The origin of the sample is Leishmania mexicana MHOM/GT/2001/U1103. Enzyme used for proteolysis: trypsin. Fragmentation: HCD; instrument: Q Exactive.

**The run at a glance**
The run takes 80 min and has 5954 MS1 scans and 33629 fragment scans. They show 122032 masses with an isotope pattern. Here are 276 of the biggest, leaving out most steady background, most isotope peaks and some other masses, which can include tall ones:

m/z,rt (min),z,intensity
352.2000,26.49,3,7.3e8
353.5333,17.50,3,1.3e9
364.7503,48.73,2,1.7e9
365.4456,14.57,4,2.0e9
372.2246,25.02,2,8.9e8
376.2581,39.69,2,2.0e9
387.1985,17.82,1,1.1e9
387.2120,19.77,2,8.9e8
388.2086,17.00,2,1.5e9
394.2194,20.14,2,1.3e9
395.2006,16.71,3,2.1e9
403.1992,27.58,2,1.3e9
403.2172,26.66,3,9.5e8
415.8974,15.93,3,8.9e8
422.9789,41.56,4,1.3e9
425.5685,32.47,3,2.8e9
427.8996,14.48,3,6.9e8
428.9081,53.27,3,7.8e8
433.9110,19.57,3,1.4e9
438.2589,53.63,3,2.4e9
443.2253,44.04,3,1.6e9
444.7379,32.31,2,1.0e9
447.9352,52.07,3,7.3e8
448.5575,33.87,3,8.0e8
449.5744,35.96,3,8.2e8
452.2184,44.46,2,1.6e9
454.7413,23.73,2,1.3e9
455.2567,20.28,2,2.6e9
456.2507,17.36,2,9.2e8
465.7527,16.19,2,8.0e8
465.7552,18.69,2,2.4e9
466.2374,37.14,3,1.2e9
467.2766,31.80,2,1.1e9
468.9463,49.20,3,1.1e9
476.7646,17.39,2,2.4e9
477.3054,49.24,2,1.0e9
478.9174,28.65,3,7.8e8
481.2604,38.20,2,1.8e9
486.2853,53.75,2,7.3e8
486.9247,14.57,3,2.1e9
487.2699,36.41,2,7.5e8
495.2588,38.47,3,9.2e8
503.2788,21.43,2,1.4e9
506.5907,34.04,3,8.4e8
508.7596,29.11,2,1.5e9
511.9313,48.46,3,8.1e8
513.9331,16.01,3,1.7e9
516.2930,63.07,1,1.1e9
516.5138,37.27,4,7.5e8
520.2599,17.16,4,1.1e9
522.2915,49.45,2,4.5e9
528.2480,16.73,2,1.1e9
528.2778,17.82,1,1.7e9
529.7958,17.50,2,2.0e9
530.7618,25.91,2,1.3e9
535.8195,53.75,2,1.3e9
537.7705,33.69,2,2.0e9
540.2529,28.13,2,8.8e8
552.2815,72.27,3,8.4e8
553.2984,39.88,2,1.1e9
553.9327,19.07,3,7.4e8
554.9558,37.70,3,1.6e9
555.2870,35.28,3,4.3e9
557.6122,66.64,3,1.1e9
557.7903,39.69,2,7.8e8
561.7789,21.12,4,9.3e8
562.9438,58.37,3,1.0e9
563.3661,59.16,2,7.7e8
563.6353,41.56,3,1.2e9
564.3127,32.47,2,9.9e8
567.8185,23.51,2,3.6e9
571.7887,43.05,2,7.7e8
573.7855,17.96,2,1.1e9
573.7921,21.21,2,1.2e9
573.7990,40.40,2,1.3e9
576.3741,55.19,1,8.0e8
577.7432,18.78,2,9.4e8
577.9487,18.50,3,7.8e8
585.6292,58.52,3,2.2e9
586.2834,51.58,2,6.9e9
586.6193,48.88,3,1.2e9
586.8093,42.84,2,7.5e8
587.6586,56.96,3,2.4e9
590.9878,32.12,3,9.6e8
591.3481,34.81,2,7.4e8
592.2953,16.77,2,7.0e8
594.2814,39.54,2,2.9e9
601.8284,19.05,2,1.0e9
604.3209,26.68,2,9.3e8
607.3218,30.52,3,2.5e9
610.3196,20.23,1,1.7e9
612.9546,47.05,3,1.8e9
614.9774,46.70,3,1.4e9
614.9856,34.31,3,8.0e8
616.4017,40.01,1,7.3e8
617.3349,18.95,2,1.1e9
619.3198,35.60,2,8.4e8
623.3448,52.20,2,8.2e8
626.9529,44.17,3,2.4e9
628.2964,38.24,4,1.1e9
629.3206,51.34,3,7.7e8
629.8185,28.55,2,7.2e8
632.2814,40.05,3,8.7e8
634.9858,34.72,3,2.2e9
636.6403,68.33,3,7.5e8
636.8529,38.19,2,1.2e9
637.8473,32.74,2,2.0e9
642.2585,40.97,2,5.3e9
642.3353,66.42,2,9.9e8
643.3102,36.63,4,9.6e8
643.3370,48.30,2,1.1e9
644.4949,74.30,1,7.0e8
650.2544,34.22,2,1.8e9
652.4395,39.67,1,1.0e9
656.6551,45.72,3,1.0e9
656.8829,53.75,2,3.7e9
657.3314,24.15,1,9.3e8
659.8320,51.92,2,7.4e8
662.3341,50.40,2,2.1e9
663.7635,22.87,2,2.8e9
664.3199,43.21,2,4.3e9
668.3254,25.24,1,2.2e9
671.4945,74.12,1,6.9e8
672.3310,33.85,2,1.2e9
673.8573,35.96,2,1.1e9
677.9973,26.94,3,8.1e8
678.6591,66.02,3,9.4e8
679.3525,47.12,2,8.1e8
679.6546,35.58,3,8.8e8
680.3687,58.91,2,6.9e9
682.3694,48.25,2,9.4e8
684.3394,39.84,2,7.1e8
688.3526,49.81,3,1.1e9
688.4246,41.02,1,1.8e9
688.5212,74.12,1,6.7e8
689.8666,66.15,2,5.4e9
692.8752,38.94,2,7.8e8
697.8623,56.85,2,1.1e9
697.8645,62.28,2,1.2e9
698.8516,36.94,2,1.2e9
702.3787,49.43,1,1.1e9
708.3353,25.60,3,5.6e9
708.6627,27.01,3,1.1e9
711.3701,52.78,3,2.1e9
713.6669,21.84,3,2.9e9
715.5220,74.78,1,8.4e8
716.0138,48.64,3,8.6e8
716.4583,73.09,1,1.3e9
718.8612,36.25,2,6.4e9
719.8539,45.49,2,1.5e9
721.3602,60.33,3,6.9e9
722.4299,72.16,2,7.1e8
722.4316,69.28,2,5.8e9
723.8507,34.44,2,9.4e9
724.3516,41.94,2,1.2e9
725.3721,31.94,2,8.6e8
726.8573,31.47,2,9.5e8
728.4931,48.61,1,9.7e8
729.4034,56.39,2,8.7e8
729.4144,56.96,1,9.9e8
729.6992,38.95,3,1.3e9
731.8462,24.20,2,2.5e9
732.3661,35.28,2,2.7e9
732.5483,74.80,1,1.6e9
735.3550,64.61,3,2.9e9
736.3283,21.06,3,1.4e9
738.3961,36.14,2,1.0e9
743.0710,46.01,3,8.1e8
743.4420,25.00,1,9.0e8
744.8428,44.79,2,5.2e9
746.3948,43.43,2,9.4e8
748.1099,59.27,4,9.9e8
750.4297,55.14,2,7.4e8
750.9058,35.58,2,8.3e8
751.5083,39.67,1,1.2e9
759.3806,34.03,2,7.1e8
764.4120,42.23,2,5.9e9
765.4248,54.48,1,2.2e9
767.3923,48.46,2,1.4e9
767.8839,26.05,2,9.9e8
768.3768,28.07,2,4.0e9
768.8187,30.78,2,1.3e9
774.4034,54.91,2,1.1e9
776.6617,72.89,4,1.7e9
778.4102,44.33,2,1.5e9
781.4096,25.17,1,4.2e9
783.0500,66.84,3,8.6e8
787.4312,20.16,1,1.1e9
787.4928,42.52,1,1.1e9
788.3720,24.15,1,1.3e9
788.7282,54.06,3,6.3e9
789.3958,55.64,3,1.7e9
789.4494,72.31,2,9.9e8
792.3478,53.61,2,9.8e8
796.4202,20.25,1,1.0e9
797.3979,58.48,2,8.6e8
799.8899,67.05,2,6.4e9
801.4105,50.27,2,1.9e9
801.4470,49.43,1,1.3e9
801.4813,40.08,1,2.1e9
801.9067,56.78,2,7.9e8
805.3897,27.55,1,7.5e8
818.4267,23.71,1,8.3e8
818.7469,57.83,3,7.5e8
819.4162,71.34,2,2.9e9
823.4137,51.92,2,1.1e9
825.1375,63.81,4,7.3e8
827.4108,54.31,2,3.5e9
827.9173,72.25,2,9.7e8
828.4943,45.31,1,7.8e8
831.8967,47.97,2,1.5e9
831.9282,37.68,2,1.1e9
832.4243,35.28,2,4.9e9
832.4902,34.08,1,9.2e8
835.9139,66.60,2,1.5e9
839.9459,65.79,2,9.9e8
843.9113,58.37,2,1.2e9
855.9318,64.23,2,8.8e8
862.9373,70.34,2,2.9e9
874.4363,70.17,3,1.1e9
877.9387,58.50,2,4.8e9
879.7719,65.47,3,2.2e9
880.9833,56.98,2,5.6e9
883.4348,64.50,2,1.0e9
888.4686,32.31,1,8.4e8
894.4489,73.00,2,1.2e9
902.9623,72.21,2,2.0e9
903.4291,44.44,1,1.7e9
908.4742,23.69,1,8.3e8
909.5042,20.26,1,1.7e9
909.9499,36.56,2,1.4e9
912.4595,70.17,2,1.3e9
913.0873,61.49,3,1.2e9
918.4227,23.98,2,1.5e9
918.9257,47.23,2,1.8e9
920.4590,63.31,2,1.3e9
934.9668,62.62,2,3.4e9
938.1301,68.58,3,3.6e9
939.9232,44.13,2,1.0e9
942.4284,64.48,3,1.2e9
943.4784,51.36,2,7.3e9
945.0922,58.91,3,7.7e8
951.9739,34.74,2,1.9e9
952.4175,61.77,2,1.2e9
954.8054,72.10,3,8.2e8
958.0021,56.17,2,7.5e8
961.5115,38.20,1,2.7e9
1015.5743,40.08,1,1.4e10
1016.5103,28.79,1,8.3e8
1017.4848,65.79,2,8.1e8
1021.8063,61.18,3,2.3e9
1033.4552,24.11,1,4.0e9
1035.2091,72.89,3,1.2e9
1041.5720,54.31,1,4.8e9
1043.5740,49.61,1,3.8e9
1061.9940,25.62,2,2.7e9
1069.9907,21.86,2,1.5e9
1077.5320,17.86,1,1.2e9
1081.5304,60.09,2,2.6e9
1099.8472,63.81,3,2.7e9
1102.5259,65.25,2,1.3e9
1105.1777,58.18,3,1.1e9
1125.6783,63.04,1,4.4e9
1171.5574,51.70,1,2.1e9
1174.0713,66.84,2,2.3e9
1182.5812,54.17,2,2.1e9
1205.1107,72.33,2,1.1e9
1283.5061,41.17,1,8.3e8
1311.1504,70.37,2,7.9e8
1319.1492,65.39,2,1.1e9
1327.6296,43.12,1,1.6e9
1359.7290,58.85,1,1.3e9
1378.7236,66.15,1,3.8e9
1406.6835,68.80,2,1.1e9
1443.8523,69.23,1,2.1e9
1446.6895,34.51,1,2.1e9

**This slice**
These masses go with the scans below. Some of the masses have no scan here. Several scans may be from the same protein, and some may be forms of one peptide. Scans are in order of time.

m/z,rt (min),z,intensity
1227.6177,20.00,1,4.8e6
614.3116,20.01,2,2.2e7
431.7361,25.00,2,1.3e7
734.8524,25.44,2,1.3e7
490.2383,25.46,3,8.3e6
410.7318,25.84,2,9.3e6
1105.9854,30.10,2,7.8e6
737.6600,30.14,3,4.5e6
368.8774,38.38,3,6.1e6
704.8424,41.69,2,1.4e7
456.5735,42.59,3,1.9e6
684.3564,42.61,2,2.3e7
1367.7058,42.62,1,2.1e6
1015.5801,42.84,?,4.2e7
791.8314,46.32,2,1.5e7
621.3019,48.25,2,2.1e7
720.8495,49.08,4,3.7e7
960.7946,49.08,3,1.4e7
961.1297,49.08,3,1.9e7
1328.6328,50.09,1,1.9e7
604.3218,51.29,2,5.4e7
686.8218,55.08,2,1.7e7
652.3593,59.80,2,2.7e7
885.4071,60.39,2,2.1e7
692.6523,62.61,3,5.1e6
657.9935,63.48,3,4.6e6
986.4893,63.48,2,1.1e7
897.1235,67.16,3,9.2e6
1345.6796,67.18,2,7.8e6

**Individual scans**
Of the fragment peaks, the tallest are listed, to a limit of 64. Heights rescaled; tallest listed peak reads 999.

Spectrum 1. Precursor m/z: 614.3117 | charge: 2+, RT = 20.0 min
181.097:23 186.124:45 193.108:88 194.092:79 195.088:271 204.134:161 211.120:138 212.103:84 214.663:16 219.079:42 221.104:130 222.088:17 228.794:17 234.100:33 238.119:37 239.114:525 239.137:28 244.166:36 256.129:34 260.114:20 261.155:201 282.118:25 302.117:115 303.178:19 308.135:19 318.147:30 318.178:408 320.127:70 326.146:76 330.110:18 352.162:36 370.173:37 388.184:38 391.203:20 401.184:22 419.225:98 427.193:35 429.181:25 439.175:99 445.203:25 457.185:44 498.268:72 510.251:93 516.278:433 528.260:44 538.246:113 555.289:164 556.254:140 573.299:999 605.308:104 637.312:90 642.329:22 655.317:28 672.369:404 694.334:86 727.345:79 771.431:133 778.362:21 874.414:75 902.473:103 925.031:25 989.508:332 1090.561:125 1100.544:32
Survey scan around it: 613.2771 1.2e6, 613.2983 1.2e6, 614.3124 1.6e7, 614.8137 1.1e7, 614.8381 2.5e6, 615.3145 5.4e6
Possible sequences:
* HTSMVVGPTGGGK 99%
Source protein: Dynein heavy chain (LMXM_33_3880, E9B5I1)
Annotated peaks: y2-H2O = 186.124 | y2 = 204.134 | a2 = 211.120 | internal SM = 219.079 | b2-H2O = 221.104 | internal GPT-H2O = 238.119 | b2 = 239.114 | internal GPT = 256.129 | y3 = 261.155 | internal TSM-H2O = 302.117 | b3-H2O = 308.135 | internal SMV = 318.147 | y4 = 318.178 | internal TSM = 320.127 | b3 = 326.146 | internal PTGGG = 370.173 | y5 = 419.225 | b4-H2O = 439.175 | b4 = 457.185 | y6-H2O = 498.268 | y6 = 516.278 | a5 = 528.260 | b5-H2O = 538.246 | y7-H2O = 555.289 | b5 = 556.254 | y7 = 573.299 | p-H2O^2 = 605.308 | b6-H2O = 637.312 | b6 = 655.317 | y8 = 672.369 | b7-H2O = 694.334 | y9 = 771.431 | y10 = 902.473 | y11 = 989.508 | y12 = 1090.561

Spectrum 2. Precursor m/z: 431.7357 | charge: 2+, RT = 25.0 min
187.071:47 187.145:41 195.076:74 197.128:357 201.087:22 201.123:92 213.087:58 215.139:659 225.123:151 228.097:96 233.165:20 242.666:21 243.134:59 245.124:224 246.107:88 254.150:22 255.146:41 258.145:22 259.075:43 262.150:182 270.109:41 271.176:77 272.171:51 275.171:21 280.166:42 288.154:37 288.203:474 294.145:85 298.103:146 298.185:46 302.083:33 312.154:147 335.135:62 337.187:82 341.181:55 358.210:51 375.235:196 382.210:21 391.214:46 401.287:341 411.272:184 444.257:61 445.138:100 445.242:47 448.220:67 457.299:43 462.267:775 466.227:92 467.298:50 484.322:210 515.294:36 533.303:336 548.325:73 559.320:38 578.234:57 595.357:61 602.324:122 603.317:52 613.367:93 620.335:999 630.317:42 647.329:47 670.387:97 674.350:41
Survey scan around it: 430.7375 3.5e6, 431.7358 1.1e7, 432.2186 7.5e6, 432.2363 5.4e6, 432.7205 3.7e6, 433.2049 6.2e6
Possible sequences:
* ELSASLSR 99%
Source protein: Dynein heavy chain (LMXM_33_3880, E9B5I1)
Annotated peaks: internal LS = 201.123 | a2 = 215.139 | b2-H2O = 225.123 | internal SAS-H2O = 228.097 | b2 = 243.134 | y2-NH3 = 245.124 | internal SAS = 246.107 | y2 = 262.150 | internal SLS = 288.154 | b3-H2O = 312.154 | y3-NH3 = 358.210 | y3 = 375.235 | y4-H2O = 444.257 | y4-NH3 = 445.242 | y4 = 462.267 | y5-H2O = 515.294 | y5 = 533.303 | y6-H2O = 602.324 | y6 = 620.335

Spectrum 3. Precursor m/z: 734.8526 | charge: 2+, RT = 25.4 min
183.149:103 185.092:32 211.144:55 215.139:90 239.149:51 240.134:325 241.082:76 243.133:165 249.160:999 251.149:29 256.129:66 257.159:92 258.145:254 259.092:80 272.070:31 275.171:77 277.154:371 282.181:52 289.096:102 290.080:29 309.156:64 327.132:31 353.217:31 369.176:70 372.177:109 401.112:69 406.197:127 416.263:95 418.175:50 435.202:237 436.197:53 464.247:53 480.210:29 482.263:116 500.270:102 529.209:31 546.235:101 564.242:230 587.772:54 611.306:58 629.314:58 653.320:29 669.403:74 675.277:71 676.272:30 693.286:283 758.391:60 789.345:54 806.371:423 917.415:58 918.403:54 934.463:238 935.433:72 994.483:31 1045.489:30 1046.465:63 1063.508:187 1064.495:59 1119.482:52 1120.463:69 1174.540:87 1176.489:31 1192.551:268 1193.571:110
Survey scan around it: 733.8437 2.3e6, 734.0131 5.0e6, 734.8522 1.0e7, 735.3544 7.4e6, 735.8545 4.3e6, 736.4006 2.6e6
Possible sequences:
* YLEEKLEEC(cam)QK 99%
Source protein: Dynein heavy chain (LMXM_33_3880, E9B5I1)
Annotated peaks: internal LE-CO = 215.139 | internal EE-H2O = 241.082 | internal LE = 243.133 | a2 = 249.160 | y2-H2O = 257.159 | y2-NH3 = 258.145 | internal EE = 259.092 | internal EC(cam)-H2O = 272.070 | y2 = 275.171 | b2 = 277.154 | internal C(cam)Q = 289.096 | internal EC(cam) = 290.080 | internal LEE = 372.177 | b3 = 406.197 | y3-NH3 = 418.175 | y3 = 435.202 | internal LEEK = 500.270 | y4-H2O = 546.235 | y4 = 564.242 | y9-H2O^2 = 587.772 | y10^2 = 653.320 | y5-H2O = 675.277 | y5 = 693.286 | y6-NH3 = 789.345 | y6 = 806.371 | y7 = 934.463 | y8-H2O = 1045.489 | y8 = 1063.508 | y9-H2O = 1174.540 | y9 = 1192.551

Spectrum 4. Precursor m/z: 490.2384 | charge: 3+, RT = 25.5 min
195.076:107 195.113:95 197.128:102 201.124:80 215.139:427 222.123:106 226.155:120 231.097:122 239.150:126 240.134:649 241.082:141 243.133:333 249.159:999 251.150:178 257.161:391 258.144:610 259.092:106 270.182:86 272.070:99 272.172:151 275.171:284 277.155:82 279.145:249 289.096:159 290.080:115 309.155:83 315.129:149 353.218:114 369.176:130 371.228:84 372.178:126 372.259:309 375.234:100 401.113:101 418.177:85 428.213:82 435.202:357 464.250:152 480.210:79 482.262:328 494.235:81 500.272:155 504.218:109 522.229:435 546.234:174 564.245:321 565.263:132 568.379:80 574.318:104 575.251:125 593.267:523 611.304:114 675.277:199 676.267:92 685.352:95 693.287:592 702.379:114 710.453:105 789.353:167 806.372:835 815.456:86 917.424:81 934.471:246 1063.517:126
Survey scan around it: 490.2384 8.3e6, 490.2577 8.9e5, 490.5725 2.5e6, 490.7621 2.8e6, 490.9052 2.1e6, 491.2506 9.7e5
The same neutral mass as scan 3, in a different charge state and at about the same time. The peaks in common include scan 3's b2, y2, y3, y4, y5, y6, y7 and y8.
Possible sequences:
* YLEEKLEEC(cam)QK 99%
Source protein: Dynein heavy chain (LMXM_33_3880, E9B5I1)
Annotated peaks: a2 = 249.159 | y2-H2O = 257.161 | y2-NH3 = 258.144 | y2 = 275.171 | b2 = 277.155 | internal EKL-H2O = 353.218 | internal EKL = 371.228 | internal LEE = 372.178 | y3-NH3 = 418.177 | y3 = 435.202 | internal LEEK = 500.272 | y4-H2O = 546.234 | y4 = 564.245 | y5-H2O = 675.277 | y5-NH3 = 676.267 | y5 = 693.287 | y6 = 806.372 | y7 = 934.471 | y8 = 1063.517

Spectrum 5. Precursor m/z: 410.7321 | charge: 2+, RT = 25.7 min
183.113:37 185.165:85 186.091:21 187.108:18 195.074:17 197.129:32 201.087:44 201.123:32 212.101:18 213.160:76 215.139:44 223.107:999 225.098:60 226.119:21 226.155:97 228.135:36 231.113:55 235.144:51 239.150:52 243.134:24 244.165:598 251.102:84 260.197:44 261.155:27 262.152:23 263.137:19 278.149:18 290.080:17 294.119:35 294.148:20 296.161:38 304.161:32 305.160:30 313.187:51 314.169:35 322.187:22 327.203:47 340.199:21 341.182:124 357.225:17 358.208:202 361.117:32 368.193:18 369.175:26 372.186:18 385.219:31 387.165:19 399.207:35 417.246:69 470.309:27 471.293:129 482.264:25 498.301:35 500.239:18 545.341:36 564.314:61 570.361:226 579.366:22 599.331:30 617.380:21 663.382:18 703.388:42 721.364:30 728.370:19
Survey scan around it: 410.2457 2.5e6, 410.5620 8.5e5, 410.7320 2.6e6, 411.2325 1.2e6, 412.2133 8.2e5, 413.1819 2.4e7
Possible sequences:
* SYVINPK 95%
Source protein: Dynein heavy chain (LMXM_33_3880, E9B5I1)
Annotated peaks: internal VI-CO = 185.165 | internal NP = 212.101 | internal VI = 213.160 | a2 = 223.107 | y2-H2O = 226.155 | internal IN = 228.135 | internal YV-CO = 235.144 | y2 = 244.165 | b2 = 251.102 | internal YV = 263.137 | internal VIN = 327.203 | y3-H2O = 340.199 | y3-NH3 = 341.182 | y3 = 358.208 | y4 = 471.293 | y5 = 570.361

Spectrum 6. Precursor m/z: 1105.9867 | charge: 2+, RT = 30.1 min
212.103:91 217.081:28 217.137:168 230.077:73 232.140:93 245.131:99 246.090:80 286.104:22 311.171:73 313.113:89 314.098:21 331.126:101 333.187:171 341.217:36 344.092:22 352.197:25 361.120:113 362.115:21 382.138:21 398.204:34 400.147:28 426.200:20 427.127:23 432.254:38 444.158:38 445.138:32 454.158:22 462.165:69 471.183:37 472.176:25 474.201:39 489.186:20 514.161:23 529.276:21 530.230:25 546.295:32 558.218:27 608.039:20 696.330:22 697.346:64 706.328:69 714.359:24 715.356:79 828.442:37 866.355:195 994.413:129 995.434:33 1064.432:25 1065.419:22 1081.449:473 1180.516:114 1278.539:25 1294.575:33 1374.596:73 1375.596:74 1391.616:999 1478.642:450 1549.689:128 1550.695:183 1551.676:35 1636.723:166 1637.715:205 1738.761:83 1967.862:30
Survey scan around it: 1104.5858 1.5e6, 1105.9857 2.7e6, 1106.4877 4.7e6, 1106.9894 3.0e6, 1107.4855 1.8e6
Possible sequences:
* IMNDTSASPNVSQC(cam)C(cam)NVTGR 99%
Source protein: Dynein heavy chain (LMXM_33_3880, E9B5I1)
Annotated peaks: internal PN = 212.103 | internal DT = 217.081 | a2 = 217.137 | internal ND = 230.077 | y2 = 232.140 | b2 = 245.131 | internal MN = 246.090 | internal PNV = 311.171 | internal NDT-H2O = 313.113 | internal NDT = 331.126 | y3 = 333.187 | internal SPNV = 398.204 | y4 = 432.254 | internal MNDT = 462.165 | b4 = 474.201 | y5-NH3 = 529.276 | y5 = 546.295 | b5-NH3 = 558.218 | y6 = 706.328 | y7 = 866.355 | y8 = 994.413 | y9-NH3 = 1064.432 | y9 = 1081.449 | y10 = 1180.516 | y11 = 1294.575 | y12-NH3 = 1374.596 | y12-NH3 13C = 1375.596 | y12 = 1391.616 | y13 = 1478.642 | y14 = 1549.689 | y14 13C = 1550.695 | y15 = 1636.723 | y15 13C = 1637.715

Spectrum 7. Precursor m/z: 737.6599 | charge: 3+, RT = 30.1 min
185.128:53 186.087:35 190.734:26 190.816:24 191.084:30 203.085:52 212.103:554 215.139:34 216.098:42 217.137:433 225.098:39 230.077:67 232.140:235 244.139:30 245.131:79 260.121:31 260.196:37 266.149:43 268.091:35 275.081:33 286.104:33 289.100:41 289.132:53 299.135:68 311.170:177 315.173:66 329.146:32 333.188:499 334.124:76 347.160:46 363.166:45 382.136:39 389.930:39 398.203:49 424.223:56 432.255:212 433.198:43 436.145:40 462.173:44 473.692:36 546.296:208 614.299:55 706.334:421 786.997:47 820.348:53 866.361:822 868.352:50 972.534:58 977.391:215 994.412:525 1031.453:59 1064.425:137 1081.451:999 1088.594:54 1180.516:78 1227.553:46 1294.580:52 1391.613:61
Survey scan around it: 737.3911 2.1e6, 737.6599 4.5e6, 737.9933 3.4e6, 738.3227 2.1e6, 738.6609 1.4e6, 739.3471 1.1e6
The same neutral mass as scan 6, in a different charge state and at about the same time. The peaks in common include scan 6's y4, y5, y6, y7, y8, y9, y10 and y12.
Possible sequences:
* IMNDTSASPNVSQC(cam)C(cam)NVTGR 99%
Source protein: Dynein heavy chain (LMXM_33_3880, E9B5I1)
Annotated peaks: internal PN = 212.103 | internal SQ = 216.098 | a2 = 217.137 | internal ND = 230.077 | y2 = 232.140 | b2 = 245.131 | internal TSA = 260.121 | internal C(cam)N = 275.081 | internal SPN = 299.135 | internal PNV = 311.170 | y3-H2O = 315.173 | y3 = 333.188 | internal SPNV = 398.203 | y4 = 432.255 | y5 = 546.296 | y6 = 706.334 | b8 = 820.348 | y7 = 866.361 | y8-NH3 = 977.391 | y8 = 994.412 | b10 = 1031.453 | y9-NH3 = 1064.425 | y9 = 1081.451 | y10 = 1180.516 | y12 = 1391.613

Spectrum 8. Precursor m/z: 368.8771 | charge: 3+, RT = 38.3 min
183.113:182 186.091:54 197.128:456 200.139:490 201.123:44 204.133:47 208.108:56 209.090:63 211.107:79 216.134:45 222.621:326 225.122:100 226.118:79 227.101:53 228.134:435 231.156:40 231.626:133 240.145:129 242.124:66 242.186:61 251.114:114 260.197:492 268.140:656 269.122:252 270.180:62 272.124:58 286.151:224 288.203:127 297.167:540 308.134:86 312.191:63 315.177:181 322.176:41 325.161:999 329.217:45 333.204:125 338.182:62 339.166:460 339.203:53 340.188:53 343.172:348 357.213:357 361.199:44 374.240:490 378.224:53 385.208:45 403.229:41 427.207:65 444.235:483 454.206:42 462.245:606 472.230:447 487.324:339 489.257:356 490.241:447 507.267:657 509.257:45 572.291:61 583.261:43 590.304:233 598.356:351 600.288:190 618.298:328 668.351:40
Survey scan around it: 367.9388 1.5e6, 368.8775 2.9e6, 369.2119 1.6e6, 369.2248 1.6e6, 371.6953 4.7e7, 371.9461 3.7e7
Possible sequences:
* ERGFQINLK 99%
Source protein: Dynein heavy chain (LMXM_33_3880, E9B5I1)
Annotated peaks: internal IN-CO = 200.139 | internal IN = 228.134 | y2-H2O = 242.186 | y2 = 260.197 | b2-H2O = 268.140 | b2-NH3 = 269.122 | b2 = 286.151 | a3 = 315.177 | b3-H2O = 325.161 | b3 = 343.172 | y3-NH3 = 357.213 | internal RGF = 361.199 | y3 = 374.240 | a4 = 462.245 | b4-H2O = 472.230 | y4 = 487.324 | internal RGFQ = 489.257 | b4 = 490.241 | a5 = 590.304 | y5-NH3 = 598.356 | b5-H2O = 600.288 | b5 = 618.298

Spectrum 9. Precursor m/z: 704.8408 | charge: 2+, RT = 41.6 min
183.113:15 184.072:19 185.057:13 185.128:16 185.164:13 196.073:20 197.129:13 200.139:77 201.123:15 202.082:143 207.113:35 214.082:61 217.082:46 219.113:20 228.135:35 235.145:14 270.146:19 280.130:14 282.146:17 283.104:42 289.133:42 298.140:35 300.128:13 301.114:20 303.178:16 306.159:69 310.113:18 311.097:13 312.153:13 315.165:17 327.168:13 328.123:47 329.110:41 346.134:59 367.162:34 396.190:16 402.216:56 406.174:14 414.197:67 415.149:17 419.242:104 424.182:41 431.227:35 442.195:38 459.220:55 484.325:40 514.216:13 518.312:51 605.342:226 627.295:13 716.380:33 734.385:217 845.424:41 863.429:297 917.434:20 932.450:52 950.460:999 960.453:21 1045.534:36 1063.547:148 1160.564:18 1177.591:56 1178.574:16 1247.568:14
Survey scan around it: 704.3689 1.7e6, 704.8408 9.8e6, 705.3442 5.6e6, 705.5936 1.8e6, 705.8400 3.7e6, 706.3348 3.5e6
Possible sequences:
* GSSNLSEESVLMR 99%
Source protein: Dynein heavy chain (LMXM_33_3880, E9B5I1)
Annotated peaks: internal LS-H2O = 183.113 | internal SN-H2O = 184.072 | internal NL-CO = 200.139 | internal LS = 201.123 | internal SN = 202.082 | b3-H2O = 214.082 | internal SE = 217.082 | internal NL = 228.135 | y2-NH3 = 289.133 | y2 = 306.159 | internal SNL = 315.165 | b4-H2O = 328.123 | b4-NH3 = 329.110 | b4 = 346.134 | y3-NH3 = 402.216 | y3 = 419.242 | a5 = 431.227 | b5-NH3 = 442.195 | b5 = 459.220 | y4 = 518.312 | y5 = 605.342 | y6-H2O = 716.380 | y6 = 734.385 | y7-H2O = 845.424 | y7 = 863.429 | y8-H2O = 932.450 | y8 = 950.460 | y9-H2O = 1045.534 | y9 = 1063.547 | y10-NH3 = 1160.564 | y10 = 1177.591

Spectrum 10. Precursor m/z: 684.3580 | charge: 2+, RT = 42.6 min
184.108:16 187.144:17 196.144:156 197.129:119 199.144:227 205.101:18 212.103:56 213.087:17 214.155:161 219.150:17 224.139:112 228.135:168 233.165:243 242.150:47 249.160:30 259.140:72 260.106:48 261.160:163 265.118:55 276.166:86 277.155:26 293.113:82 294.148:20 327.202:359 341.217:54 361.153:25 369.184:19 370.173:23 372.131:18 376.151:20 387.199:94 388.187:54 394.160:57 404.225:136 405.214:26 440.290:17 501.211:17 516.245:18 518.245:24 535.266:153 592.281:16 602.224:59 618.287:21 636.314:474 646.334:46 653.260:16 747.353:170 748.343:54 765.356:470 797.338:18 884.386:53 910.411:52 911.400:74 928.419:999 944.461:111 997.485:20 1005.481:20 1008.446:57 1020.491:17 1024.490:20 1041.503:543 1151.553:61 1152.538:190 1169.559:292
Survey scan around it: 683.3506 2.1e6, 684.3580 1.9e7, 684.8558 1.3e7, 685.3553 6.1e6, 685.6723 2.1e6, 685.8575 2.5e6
Possible sequences:
* VVQLYETMQTR 90%
Source protein: Dynein heavy chain (LMXM_33_3880, E9B5I1)
Annotated peaks: b2 = 199.144 | internal QL-CO = 214.155 | internal VQ = 228.135 | internal QL = 242.150 | internal LY-CO = 249.160 | y2-NH3 = 259.140 | internal MQ = 260.106 | internal YE-CO = 265.118 | y2 = 276.166 | internal LY = 277.155 | internal YE = 293.113 | b3 = 327.202 | internal VQL = 341.217 | internal TMQ = 361.153 | internal YET-H2O = 376.151 | y3-NH3 = 387.199 | internal YET = 394.160 | y3 = 404.225 | internal QLY = 405.214 | b4 = 440.290 | y4-NH3 = 518.245 | y4 = 535.266 | y5 = 636.314 | y6-H2O = 747.353 | y6 = 765.356 | y7-H2O = 910.411 | y7-NH3 = 911.400 | y7 = 928.419 | y8 = 1041.503 | y9-H2O = 1151.553 | y9-NH3 = 1152.538 | y9 = 1169.559

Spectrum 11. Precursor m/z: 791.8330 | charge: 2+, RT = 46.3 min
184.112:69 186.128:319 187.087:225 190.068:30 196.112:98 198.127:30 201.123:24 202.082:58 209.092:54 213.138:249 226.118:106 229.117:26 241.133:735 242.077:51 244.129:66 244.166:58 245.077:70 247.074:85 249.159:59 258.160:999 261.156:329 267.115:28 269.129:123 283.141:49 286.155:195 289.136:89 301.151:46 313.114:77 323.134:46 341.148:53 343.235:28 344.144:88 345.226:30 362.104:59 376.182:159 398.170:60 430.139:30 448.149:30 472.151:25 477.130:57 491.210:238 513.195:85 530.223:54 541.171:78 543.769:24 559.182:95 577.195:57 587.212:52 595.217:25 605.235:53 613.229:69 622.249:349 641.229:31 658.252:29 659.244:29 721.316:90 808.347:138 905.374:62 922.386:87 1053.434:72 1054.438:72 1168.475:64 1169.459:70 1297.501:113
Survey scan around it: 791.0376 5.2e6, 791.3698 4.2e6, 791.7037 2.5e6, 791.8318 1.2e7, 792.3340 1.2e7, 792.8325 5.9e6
Possible sequences:
* WVEDMNSVMDDNK 99%
Source protein: Dynein heavy chain (LMXM_33_3880, E9B5I1)
Annotated peaks: internal VE-CO = 201.123 | internal NS = 202.082 | internal VE = 229.117 | y2-NH3 = 244.129 | internal ED = 245.077 | internal DM = 247.074 | a2 = 258.160 | y2 = 261.156 | internal NSV-H2O = 283.141 | b2 = 286.155 | internal NSV = 301.151 | internal VED = 344.144 | internal MDD = 362.104 | y3 = 376.182 | internal DMNS = 448.149 | y4 = 491.210 | b4 = 530.223 | y5 = 622.249 | y6 = 721.316 | y7 = 808.347 | y8-NH3 = 905.374 | y8 = 922.386 | y9 = 1053.434 | y9 13C = 1054.438 | y11 = 1297.501

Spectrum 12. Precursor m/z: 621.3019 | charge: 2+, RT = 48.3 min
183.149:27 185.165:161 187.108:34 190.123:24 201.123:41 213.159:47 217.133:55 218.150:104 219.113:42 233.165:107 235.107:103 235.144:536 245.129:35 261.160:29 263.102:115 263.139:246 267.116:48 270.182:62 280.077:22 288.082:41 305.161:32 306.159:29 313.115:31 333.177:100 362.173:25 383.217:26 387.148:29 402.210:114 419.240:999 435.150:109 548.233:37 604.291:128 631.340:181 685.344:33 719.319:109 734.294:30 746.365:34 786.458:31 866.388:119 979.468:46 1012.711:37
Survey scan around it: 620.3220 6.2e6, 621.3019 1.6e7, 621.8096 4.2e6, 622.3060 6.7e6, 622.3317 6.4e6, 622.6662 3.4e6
Possible sequences:
* YVIFDGDVDAK 90%
Source protein: Dynein heavy chain (LMXM_33_3880, E9B5I1)
Annotated peaks: y2-NH3 = 201.123 | y2 = 218.150 | a2 = 235.144 | b2-H2O = 245.129 | b2 = 263.139 | internal DGD = 288.082 | y3 = 333.177 | internal DGDV = 387.148 | internal FDGD = 435.150 | y6 = 604.291 | y7 = 719.319 | y8 = 866.388 | y9 = 979.468

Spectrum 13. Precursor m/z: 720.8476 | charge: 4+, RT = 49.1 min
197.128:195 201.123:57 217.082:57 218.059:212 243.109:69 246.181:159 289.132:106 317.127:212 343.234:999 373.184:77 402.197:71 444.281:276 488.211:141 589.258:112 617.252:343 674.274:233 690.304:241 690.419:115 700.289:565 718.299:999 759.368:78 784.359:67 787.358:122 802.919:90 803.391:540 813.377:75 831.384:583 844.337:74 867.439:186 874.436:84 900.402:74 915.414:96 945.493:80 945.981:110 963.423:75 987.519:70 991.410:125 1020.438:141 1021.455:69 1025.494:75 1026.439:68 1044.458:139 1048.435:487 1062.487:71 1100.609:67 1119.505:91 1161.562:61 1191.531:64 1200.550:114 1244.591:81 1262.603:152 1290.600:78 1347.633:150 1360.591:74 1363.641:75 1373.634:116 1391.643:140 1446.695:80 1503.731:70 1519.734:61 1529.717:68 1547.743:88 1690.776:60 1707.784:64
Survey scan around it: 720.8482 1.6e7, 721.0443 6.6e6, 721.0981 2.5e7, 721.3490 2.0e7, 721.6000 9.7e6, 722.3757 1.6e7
Possible sequences:
* SERDETIC(cam)GVESQEGERLDFVTPVK 99%
Source protein: Dynein heavy chain (LMXM_33_3880, E9B5I1)
Annotated peaks: internal PV = 197.128 | internal VT = 201.123 | b2 = 217.082 | internal C(cam)G = 218.059 | y2 = 246.181 | internal C(cam)GV = 317.127 | y3 = 343.234 | b3 = 373.184 | y4 = 444.281 | b4 = 488.211 | a5 = 589.258 | b5 = 617.252 | a6 = 690.304 | y6 = 690.419 | b6-H2O = 700.289 | b6 = 718.299 | y14^2 = 802.919 | a7 = 803.391 | b7-H2O = 813.377 | b7 = 831.384 | y15^2 = 867.439 | y17^2 = 945.493 | a8 = 963.423 | b8 = 991.410 | a9 = 1020.438 | y18^2 = 1025.494 | b9 = 1048.435

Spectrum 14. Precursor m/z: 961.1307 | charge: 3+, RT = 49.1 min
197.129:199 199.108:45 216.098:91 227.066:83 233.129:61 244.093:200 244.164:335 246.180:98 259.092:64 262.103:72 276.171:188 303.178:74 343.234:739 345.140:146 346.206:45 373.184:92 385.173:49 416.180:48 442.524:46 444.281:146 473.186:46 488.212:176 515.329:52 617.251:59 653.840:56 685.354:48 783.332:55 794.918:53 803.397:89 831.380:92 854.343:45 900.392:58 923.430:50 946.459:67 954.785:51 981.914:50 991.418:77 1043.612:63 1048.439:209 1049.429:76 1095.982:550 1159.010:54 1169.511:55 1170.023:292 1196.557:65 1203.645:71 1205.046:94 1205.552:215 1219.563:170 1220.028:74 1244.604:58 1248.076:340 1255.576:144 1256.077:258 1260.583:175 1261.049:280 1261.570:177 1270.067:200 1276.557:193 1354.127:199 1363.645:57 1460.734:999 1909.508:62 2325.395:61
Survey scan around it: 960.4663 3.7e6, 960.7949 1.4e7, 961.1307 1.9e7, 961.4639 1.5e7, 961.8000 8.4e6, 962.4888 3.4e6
Possible sequences:
* SERDETIC(cam)GVESQEGERLDFVTPVK picked at isotope +1 99%
Source protein: Dynein heavy chain (LMXM_33_3880, E9B5I1)
Annotated peaks: y2 = 246.180 | y3 = 343.234 | internal ESQ = 345.140 | b3 = 373.184 | y4 = 444.281 | b4 = 488.212 | b5 = 617.251 | b7 = 831.380 | p-H2O^3 = 954.785 | b17^2 = 981.914 | b8 = 991.418 | b9 = 1048.439 | b19^2 = 1095.982 | b20^2 = 1169.511 | b22-H2O^2 = 1260.583 | b22-NH3^2 = 1261.049 | b11 = 1276.557

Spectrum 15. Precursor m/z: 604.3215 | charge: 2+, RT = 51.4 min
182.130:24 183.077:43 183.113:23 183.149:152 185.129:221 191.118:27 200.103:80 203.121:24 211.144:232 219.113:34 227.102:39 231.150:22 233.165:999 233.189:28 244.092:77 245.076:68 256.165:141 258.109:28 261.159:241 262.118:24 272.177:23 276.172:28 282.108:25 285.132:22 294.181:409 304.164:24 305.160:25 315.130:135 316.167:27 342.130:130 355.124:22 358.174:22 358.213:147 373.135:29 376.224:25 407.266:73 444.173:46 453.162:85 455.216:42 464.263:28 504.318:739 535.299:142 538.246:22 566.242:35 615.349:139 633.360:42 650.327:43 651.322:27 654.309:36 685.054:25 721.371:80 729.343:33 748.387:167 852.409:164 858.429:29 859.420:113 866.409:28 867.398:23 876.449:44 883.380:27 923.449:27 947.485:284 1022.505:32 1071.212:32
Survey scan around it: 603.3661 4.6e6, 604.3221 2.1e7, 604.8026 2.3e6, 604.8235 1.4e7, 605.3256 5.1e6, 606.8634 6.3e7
Possible sequences:
* FIAQDEPLFK 99%
Source protein: Dynein heavy chain (LMXM_33_3880, E9B5I1)
Annotated peaks: internal PL-CO = 183.149 | internal AQ = 200.103 | internal PL = 211.144 | internal EP = 227.102 | a2 = 233.165 | internal QD = 244.092 | internal DE = 245.076 | b2 = 261.159 | y2-H2O = 276.172 | y2 = 294.181 | internal AQD = 315.130 | internal DEP = 342.130 | internal QDE-H2O = 355.124 | internal PLF = 358.213 | internal QDE = 373.135 | y3 = 407.266 | internal AQDE = 444.173 | internal DEPL = 455.216 | y4 = 504.318 | y5-H2O = 615.349 | y5 = 633.360 | y6 = 748.387 | y7-H2O = 858.429 | y7-NH3 = 859.420 | y7 = 876.449 | y8 = 947.485
Looks chimeric with: LAAVMADAAAFR (2+), giving b2 = 185.129 | b3 = 256.165 | y4 = 464.263 | y5 = 535.299 | y6 = 650.327 | y8 = 852.409 | y10 = 1022.505

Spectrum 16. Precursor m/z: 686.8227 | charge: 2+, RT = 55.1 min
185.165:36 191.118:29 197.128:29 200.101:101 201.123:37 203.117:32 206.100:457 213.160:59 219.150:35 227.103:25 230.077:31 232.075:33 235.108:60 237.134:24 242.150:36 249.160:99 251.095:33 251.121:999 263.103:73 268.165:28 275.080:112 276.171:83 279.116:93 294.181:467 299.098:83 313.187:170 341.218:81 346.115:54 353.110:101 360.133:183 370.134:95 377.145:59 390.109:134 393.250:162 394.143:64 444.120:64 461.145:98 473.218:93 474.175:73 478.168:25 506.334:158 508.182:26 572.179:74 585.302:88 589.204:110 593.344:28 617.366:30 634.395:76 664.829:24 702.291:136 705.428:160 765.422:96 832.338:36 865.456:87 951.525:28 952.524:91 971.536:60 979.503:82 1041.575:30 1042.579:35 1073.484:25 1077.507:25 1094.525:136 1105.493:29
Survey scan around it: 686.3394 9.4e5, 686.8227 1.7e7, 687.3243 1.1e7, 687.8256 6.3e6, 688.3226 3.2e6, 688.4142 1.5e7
Possible sequences:
* MFDNC(cam)AQLVFK 99%
Source protein: Dynein heavy chain (LMXM_33_3880, E9B5I1)
Annotated peaks: internal LV-CO = 185.165 | internal AQ = 200.101 | internal LV = 213.160 | internal DN = 230.077 | internal C(cam)A = 232.075 | internal FD-CO = 235.108 | internal QL = 242.150 | a2 = 251.121 | internal FD = 263.103 | internal NC(cam) = 275.080 | y2-H2O = 276.171 | b2 = 279.116 | y2 = 294.181 | internal AQL = 313.187 | internal QLV = 341.218 | internal NC(cam)A = 346.115 | internal C(cam)AQ = 360.133 | internal FDN = 377.145 | internal DNC(cam) = 390.109 | y3 = 393.250 | b3 = 394.143 | internal DNC(cam)A = 461.145 | internal C(cam)AQL = 473.218 | internal NC(cam)AQ = 474.175 | y4 = 506.334 | b4 = 508.182 | y5-NH3 = 617.366 | y5 = 634.395 | y6 = 705.428 | y7 = 865.456 | y8 = 979.503 | y9-NH3 = 1077.507 | y9 = 1094.525

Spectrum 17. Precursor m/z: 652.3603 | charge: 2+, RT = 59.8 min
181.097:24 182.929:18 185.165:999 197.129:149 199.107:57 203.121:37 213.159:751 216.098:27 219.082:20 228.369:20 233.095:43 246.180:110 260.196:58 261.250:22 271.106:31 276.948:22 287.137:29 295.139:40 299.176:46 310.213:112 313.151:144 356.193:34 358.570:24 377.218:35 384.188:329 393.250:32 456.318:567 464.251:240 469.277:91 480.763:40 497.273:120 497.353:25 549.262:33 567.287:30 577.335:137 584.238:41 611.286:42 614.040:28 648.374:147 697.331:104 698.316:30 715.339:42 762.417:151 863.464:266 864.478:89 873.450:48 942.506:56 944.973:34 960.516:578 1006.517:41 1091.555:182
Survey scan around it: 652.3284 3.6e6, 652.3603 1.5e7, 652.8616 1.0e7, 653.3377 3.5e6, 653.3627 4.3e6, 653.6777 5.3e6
Possible sequences:
* LVMPTNALSMVK 99%
Source protein: Dynein heavy chain (LMXM_33_3880, E9B5I1)
Annotated peaks: internal PT-H2O = 181.097 | a2 = 185.165 | internal PT = 199.107 | b2 = 213.159 | internal TN = 216.098 | y2 = 246.180 | internal PTN-H2O = 295.139 | internal PTN = 313.151 | y3 = 377.218 | internal PTNA = 384.188 | y4 = 464.251 | y9^2 = 480.763 | internal PTNAL = 497.273 | y5 = 577.335 | y6 = 648.374 | y7 = 762.417 | y8 = 863.464 | y9-H2O = 942.506 | y9 = 960.516 | y10 = 1091.555

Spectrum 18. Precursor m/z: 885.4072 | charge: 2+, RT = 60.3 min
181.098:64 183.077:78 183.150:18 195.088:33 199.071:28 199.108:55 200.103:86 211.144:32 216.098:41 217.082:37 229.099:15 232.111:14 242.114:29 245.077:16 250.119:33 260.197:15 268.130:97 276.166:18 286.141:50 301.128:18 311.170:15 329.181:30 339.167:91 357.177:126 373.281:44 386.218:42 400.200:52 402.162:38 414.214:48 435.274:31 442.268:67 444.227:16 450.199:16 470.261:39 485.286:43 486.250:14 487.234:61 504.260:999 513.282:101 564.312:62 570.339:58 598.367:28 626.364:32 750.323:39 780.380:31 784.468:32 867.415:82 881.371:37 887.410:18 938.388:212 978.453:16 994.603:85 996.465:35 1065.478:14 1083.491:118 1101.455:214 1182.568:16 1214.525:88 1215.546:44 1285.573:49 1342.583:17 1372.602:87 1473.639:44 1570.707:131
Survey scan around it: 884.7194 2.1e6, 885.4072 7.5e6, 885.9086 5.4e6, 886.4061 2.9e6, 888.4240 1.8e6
Possible sequences:
* AQPTSALYGMMDPMTR 99%
Source protein: Dynein heavy chain (LMXM_33_3880, E9B5I1)
Annotated peaks: internal PT-H2O = 181.098 | b2-NH3 = 183.077 | internal PT = 199.108 | b2 = 200.103 | internal PM = 229.099 | internal PTS-H2O = 268.130 | y2 = 276.166 | internal PTS = 286.141 | internal PTSA = 357.177 | internal PTSAL = 470.261 | y4-H2O = 486.250 | y4-NH3 = 487.234 | y4 = 504.260 | y6 = 750.323 | y7 = 881.371 | y8 = 938.388 | y9 = 1101.455 | y10 = 1214.525 | y11 = 1285.573 | y12 = 1372.602 | y13 = 1473.639 | y14 = 1570.707

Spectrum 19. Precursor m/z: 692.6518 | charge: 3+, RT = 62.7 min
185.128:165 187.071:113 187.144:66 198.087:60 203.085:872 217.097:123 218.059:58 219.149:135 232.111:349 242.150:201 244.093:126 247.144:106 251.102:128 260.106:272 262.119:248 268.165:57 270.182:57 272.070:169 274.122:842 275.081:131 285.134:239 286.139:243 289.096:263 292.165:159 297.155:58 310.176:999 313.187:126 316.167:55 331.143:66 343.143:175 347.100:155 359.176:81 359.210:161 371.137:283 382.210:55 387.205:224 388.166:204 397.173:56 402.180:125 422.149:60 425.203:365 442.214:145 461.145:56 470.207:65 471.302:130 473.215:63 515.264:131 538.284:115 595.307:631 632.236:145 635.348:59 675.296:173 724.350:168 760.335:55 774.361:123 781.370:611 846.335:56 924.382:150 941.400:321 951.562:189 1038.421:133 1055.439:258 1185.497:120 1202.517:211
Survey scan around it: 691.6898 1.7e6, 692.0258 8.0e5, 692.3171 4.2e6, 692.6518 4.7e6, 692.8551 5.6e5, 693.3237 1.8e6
Possible sequences:
* AMAIQC(cam)VVFNC(cam)GEGLDYK picked at isotope +1 99%
Source protein: Dynein heavy chain (LMXM_33_3880, E9B5I1)
Annotated peaks: internal AI = 185.128 | internal GE = 187.071 | b2 = 203.085 | internal C(cam)G = 218.059 | internal VF-CO = 219.149 | internal C(cam)V-CO = 232.111 | internal IQ = 242.150 | internal GEG = 244.093 | internal VF = 247.144 | internal C(cam)V = 260.106 | internal FN = 262.119 | b3 = 274.122 | internal NC(cam) = 275.081 | internal GLD = 286.139 | internal QC(cam) = 289.096 | y2-H2O = 292.165 | y2 = 310.176 | internal AIQ = 313.187 | internal MAI = 316.167 | internal C(cam)GE = 347.100 | internal C(cam)VV = 359.176 | a4 = 359.210 | b4 = 387.205 | internal QC(cam)V = 388.166 | internal IQC(cam) = 402.180 | internal FNC(cam) = 422.149 | y3 = 425.203 | internal NC(cam)GE = 461.145 | internal AIQC(cam) = 473.215 | b5 = 515.264 | y4 = 538.284 | y5 = 595.307 | b6 = 675.296 | y6 = 724.350 | b7 = 774.361 | y7 = 781.370 | y8-NH3 = 924.382 | y8 = 941.400 | y9-NH3 = 1038.421 | y9 = 1055.439 | y10-NH3 = 1185.497 | y10 = 1202.517

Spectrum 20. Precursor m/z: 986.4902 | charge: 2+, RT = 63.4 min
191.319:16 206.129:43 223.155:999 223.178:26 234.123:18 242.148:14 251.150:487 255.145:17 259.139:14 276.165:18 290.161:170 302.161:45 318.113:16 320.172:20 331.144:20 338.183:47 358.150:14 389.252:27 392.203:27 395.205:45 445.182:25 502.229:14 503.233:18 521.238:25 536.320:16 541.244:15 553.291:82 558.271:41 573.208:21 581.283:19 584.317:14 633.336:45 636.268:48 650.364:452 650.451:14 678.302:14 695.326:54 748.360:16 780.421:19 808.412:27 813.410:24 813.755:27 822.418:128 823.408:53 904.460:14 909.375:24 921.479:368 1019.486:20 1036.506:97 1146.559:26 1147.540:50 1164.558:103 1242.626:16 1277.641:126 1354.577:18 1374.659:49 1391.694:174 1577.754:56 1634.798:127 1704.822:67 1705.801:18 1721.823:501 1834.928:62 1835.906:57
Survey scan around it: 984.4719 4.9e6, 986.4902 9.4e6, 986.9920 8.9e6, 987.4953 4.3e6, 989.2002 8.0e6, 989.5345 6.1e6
Possible sequences:
* HISGWNLQDVGDNFLTR 99%
Source protein: Dynein heavy chain (LMXM_33_3880, E9B5I1)
Annotated peaks: a2 = 223.155 | internal LQ = 242.148 | b2 = 251.150 | y2-NH3 = 259.139 | y2 = 276.165 | b3-H2O = 320.172 | b3 = 338.183 | internal GWN = 358.150 | y3 = 389.252 | b4 = 395.205 | internal SGWN = 445.182 | y4 = 536.320 | a5 = 553.291 | b5 = 581.283 | y5-NH3 = 633.336 | y5 = 650.364 | b6-NH3 = 678.302 | b6 = 695.326 | y6-NH3 = 748.360 | a7 = 780.421 | b7 = 808.412 | y7 = 822.418 | y8-NH3 = 904.460 | y8 = 921.479 | y9-NH3 = 1019.486 | y9 = 1036.506 | y10-H2O = 1146.559 | y10-NH3 = 1147.540 | y10 = 1164.558 | y11 = 1277.641 | y12-NH3 = 1374.659 | y12 = 1391.694 | y14 = 1634.798 | y15 = 1721.823 | y16 = 1834.928

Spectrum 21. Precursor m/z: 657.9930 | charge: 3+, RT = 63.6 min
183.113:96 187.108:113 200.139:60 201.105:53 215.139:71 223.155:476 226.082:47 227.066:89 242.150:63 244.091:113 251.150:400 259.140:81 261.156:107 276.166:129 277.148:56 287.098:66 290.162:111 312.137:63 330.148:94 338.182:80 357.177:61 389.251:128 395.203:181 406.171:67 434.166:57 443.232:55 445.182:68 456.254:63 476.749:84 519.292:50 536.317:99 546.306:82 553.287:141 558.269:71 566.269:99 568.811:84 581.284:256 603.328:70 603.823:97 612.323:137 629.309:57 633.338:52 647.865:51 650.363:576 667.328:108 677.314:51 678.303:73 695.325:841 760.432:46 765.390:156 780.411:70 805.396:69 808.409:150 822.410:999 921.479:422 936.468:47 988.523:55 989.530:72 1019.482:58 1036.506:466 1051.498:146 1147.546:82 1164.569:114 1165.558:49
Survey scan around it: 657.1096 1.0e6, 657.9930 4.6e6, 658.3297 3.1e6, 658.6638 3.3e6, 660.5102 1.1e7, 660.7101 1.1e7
Same neutral mass as scan 20, at another charge and at about the same time. Recurring here: that scan's y2, y3, y4, y5, y7, y8, y9 and y10.
Possible sequences:
* HISGWNLQDVGDNFLTR 99%
Source protein: Dynein heavy chain (LMXM_33_3880, E9B5I1)
Annotated peaks: internal LT = 215.139 | a2 = 223.155 | internal LQ = 242.150 | internal QD = 244.091 | b2 = 251.150 | y2-NH3 = 259.140 | y2 = 276.166 | internal GDN = 287.098 | b3 = 338.182 | internal LQD = 357.177 | y3 = 389.251 | b4 = 395.203 | internal GDNF = 434.166 | internal SGWN = 445.182 | y4-NH3 = 519.292 | y4 = 536.317 | a5 = 553.287 | b5 = 581.284 | y5-NH3 = 633.338 | y5 = 650.363 | a6 = 667.328 | b6-H2O = 677.314 | b6-NH3 = 678.303 | b6 = 695.325 | y6 = 765.390 | a7 = 780.411 | b7 = 808.409 | y7 = 822.410 | y8 = 921.479 | b8 = 936.468 | y9-NH3 = 1019.482 | y9 = 1036.506 | b9 = 1051.498 | y10-NH3 = 1147.546 | y10 = 1164.569

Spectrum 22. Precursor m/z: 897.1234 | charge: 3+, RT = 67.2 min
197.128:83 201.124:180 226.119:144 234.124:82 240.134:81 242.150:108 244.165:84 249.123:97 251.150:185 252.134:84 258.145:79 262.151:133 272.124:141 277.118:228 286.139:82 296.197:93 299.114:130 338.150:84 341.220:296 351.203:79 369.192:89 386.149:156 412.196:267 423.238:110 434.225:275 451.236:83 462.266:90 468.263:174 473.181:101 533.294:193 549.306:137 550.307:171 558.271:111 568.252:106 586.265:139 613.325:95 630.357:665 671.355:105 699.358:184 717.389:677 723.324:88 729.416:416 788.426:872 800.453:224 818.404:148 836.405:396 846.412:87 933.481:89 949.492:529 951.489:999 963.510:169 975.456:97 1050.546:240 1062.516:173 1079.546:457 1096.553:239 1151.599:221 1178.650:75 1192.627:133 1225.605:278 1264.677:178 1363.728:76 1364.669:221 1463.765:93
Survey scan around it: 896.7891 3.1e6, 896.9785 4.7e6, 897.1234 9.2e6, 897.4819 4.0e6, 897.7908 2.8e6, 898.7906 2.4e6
Possible sequences:
* LHPQC(cam)SLLFEVGDLQYASPATVSR picked at isotope +1 99%
Source protein: Dynein heavy chain (LMXM_33_3880, E9B5I1)
Annotated peaks: internal SL = 201.124 | internal PQ = 226.119 | internal LQ = 242.150 | internal FE-CO = 249.123 | b2 = 251.150 | y2 = 262.151 | internal VGD = 272.124 | internal FE = 277.118 | internal EVG = 286.139 | internal PQC(cam) = 386.149 | y4 = 462.266 | internal PQC(cam)S = 473.181 | internal PQC(cam)SL = 586.265 | y6-NH3 = 613.325 | y6 = 630.357 | y7 = 717.389 | b6 = 723.324 | y8 = 788.426 | b7-H2O = 818.404 | b7 = 836.405 | y9-H2O = 933.481 | b8 = 949.492 | y9 = 951.489 | y10-NH3 = 1062.516 | y10 = 1079.546 | b9 = 1096.553 | y11 = 1192.627 | b10 = 1225.605 | y13 = 1364.669

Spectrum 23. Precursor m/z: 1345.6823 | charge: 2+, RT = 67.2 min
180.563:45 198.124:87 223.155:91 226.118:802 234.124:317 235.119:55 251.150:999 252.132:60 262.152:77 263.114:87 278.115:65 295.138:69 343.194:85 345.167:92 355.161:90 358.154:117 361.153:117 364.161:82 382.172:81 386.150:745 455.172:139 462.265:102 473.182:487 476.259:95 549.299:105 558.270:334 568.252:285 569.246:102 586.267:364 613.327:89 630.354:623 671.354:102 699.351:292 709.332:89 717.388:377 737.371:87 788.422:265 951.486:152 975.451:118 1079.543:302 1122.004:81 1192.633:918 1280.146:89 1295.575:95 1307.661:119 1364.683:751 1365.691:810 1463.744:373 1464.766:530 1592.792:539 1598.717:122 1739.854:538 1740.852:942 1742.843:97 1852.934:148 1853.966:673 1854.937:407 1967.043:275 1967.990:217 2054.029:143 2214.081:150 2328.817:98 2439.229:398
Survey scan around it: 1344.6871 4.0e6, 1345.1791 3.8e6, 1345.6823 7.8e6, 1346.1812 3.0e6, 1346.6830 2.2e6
Possible sequences:
* LHPQC(cam)SLLFEVGDLQYASPATVSR picked at isotope +2 99%
Source protein: Dynein heavy chain (LMXM_33_3880, E9B5I1)
Annotated peaks: a2 = 223.155 | b2 = 251.150 | y2 = 262.152 | internal C(cam)SL = 361.153 | internal PQC(cam) = 386.150 | y4 = 462.265 | internal PQC(cam)S = 473.182 | b4 = 476.259 | internal PQC(cam)SL = 586.267 | y6-NH3 = 613.327 | y6 = 630.354 | internal PQC(cam)SLL = 699.351 | y7 = 717.388 | y8 = 788.422 | y9 = 951.486 | y10 = 1079.543 | y11 = 1192.633 | y12 = 1307.661 | y13 = 1364.683 | y13 13C = 1365.691 | y14 = 1463.744 | y15 = 1592.792 | y16 = 1739.854 | y16 13C = 1740.852 | y17 = 1852.934

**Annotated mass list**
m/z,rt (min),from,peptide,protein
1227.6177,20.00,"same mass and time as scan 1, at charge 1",HTSMVVGPTGGGK,Dynein heavy chain (E9B5I1)
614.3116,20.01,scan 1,HTSMVVGPTGGGK,Dynein heavy chain (E9B5I1)
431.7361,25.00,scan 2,ELSASLSR,Dynein heavy chain (E9B5I1)
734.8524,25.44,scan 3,YLEEKLEEC(cam)QK,Dynein heavy chain (E9B5I1)
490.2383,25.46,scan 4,YLEEKLEEC(cam)QK,Dynein heavy chain (E9B5I1)
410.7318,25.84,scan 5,SYVINPK,Dynein heavy chain (E9B5I1)
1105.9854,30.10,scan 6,IMNDTSASPNVSQC(cam)C(cam)NVTGR,Dynein heavy chain (E9B5I1)
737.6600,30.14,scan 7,IMNDTSASPNVSQC(cam)C(cam)NVTGR,Dynein heavy chain (E9B5I1)
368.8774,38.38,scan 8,ERGFQINLK,Dynein heavy chain (E9B5I1)
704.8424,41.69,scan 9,GSSNLSEESVLMR,Dynein heavy chain (E9B5I1)
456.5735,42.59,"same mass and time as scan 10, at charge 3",VVQLYETMQTR,Dynein heavy chain (E9B5I1)
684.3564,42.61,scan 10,VVQLYETMQTR,Dynein heavy chain (E9B5I1)
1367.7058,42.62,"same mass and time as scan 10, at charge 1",VVQLYETMQTR,Dynein heavy chain (E9B5I1)
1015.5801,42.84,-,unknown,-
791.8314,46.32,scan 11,WVEDMNSVMDDNK,Dynein heavy chain (E9B5I1)
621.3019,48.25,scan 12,YVIFDGDVDAK,Dynein heavy chain (E9B5I1)
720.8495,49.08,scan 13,SERDETIC(cam)GVESQEGERLDFVTPVK,Dynein heavy chain (E9B5I1)
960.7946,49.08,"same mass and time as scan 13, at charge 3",SERDETIC(cam)GVESQEGERLDFVTPVK,Dynein heavy chain (E9B5I1)
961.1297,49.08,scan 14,SERDETIC(cam)GVESQEGERLDFVTPVK picked at isotope +1,Dynein heavy chain (E9B5I1)
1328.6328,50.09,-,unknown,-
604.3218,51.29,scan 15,FIAQDEPLFK,Dynein heavy chain (E9B5I1)
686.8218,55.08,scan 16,MFDNC(cam)AQLVFK,Dynein heavy chain (E9B5I1)
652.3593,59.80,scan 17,LVMPTNALSMVK,Dynein heavy chain (E9B5I1)
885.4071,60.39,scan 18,AQPTSALYGMMDPMTR,Dynein heavy chain (E9B5I1)
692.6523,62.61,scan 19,AMAIQC(cam)VVFNC(cam)GEGLDYK picked at isotope +1,Dynein heavy chain (E9B5I1)
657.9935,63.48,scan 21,HISGWNLQDVGDNFLTR,Dynein heavy chain (E9B5I1)
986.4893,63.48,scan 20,HISGWNLQDVGDNFLTR,Dynein heavy chain (E9B5I1)
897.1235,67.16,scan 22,LHPQC(cam)SLLFEVGDLQYASPATVSR picked at isotope +1,Dynein heavy chain (E9B5I1)
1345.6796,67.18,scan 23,LHPQC(cam)SLLFEVGDLQYASPATVSR picked at isotope +2,Dynein heavy chain (E9B5I1)

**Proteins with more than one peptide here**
- Scans 1, 2, 3, 4, 5, 6, 7, 8, 9, 10, 11, 12, 13, 14, 15, 16, 17, 18, 19, 20, 21, 22 and 23: 18 peptides of Dynein heavy chain (LMXM_33_3880, E9B5I1). These scans cover residues 1629-1648, 1654-1664, 1707-1742, 1820-1827, 1958-1975, 2132-2144, 2154-2163, 2193-2201, 2206-2229, 2249-2271, 2298-2321, 2333-2356, 2419-2430 and 2482-2498 of its 4644 residues.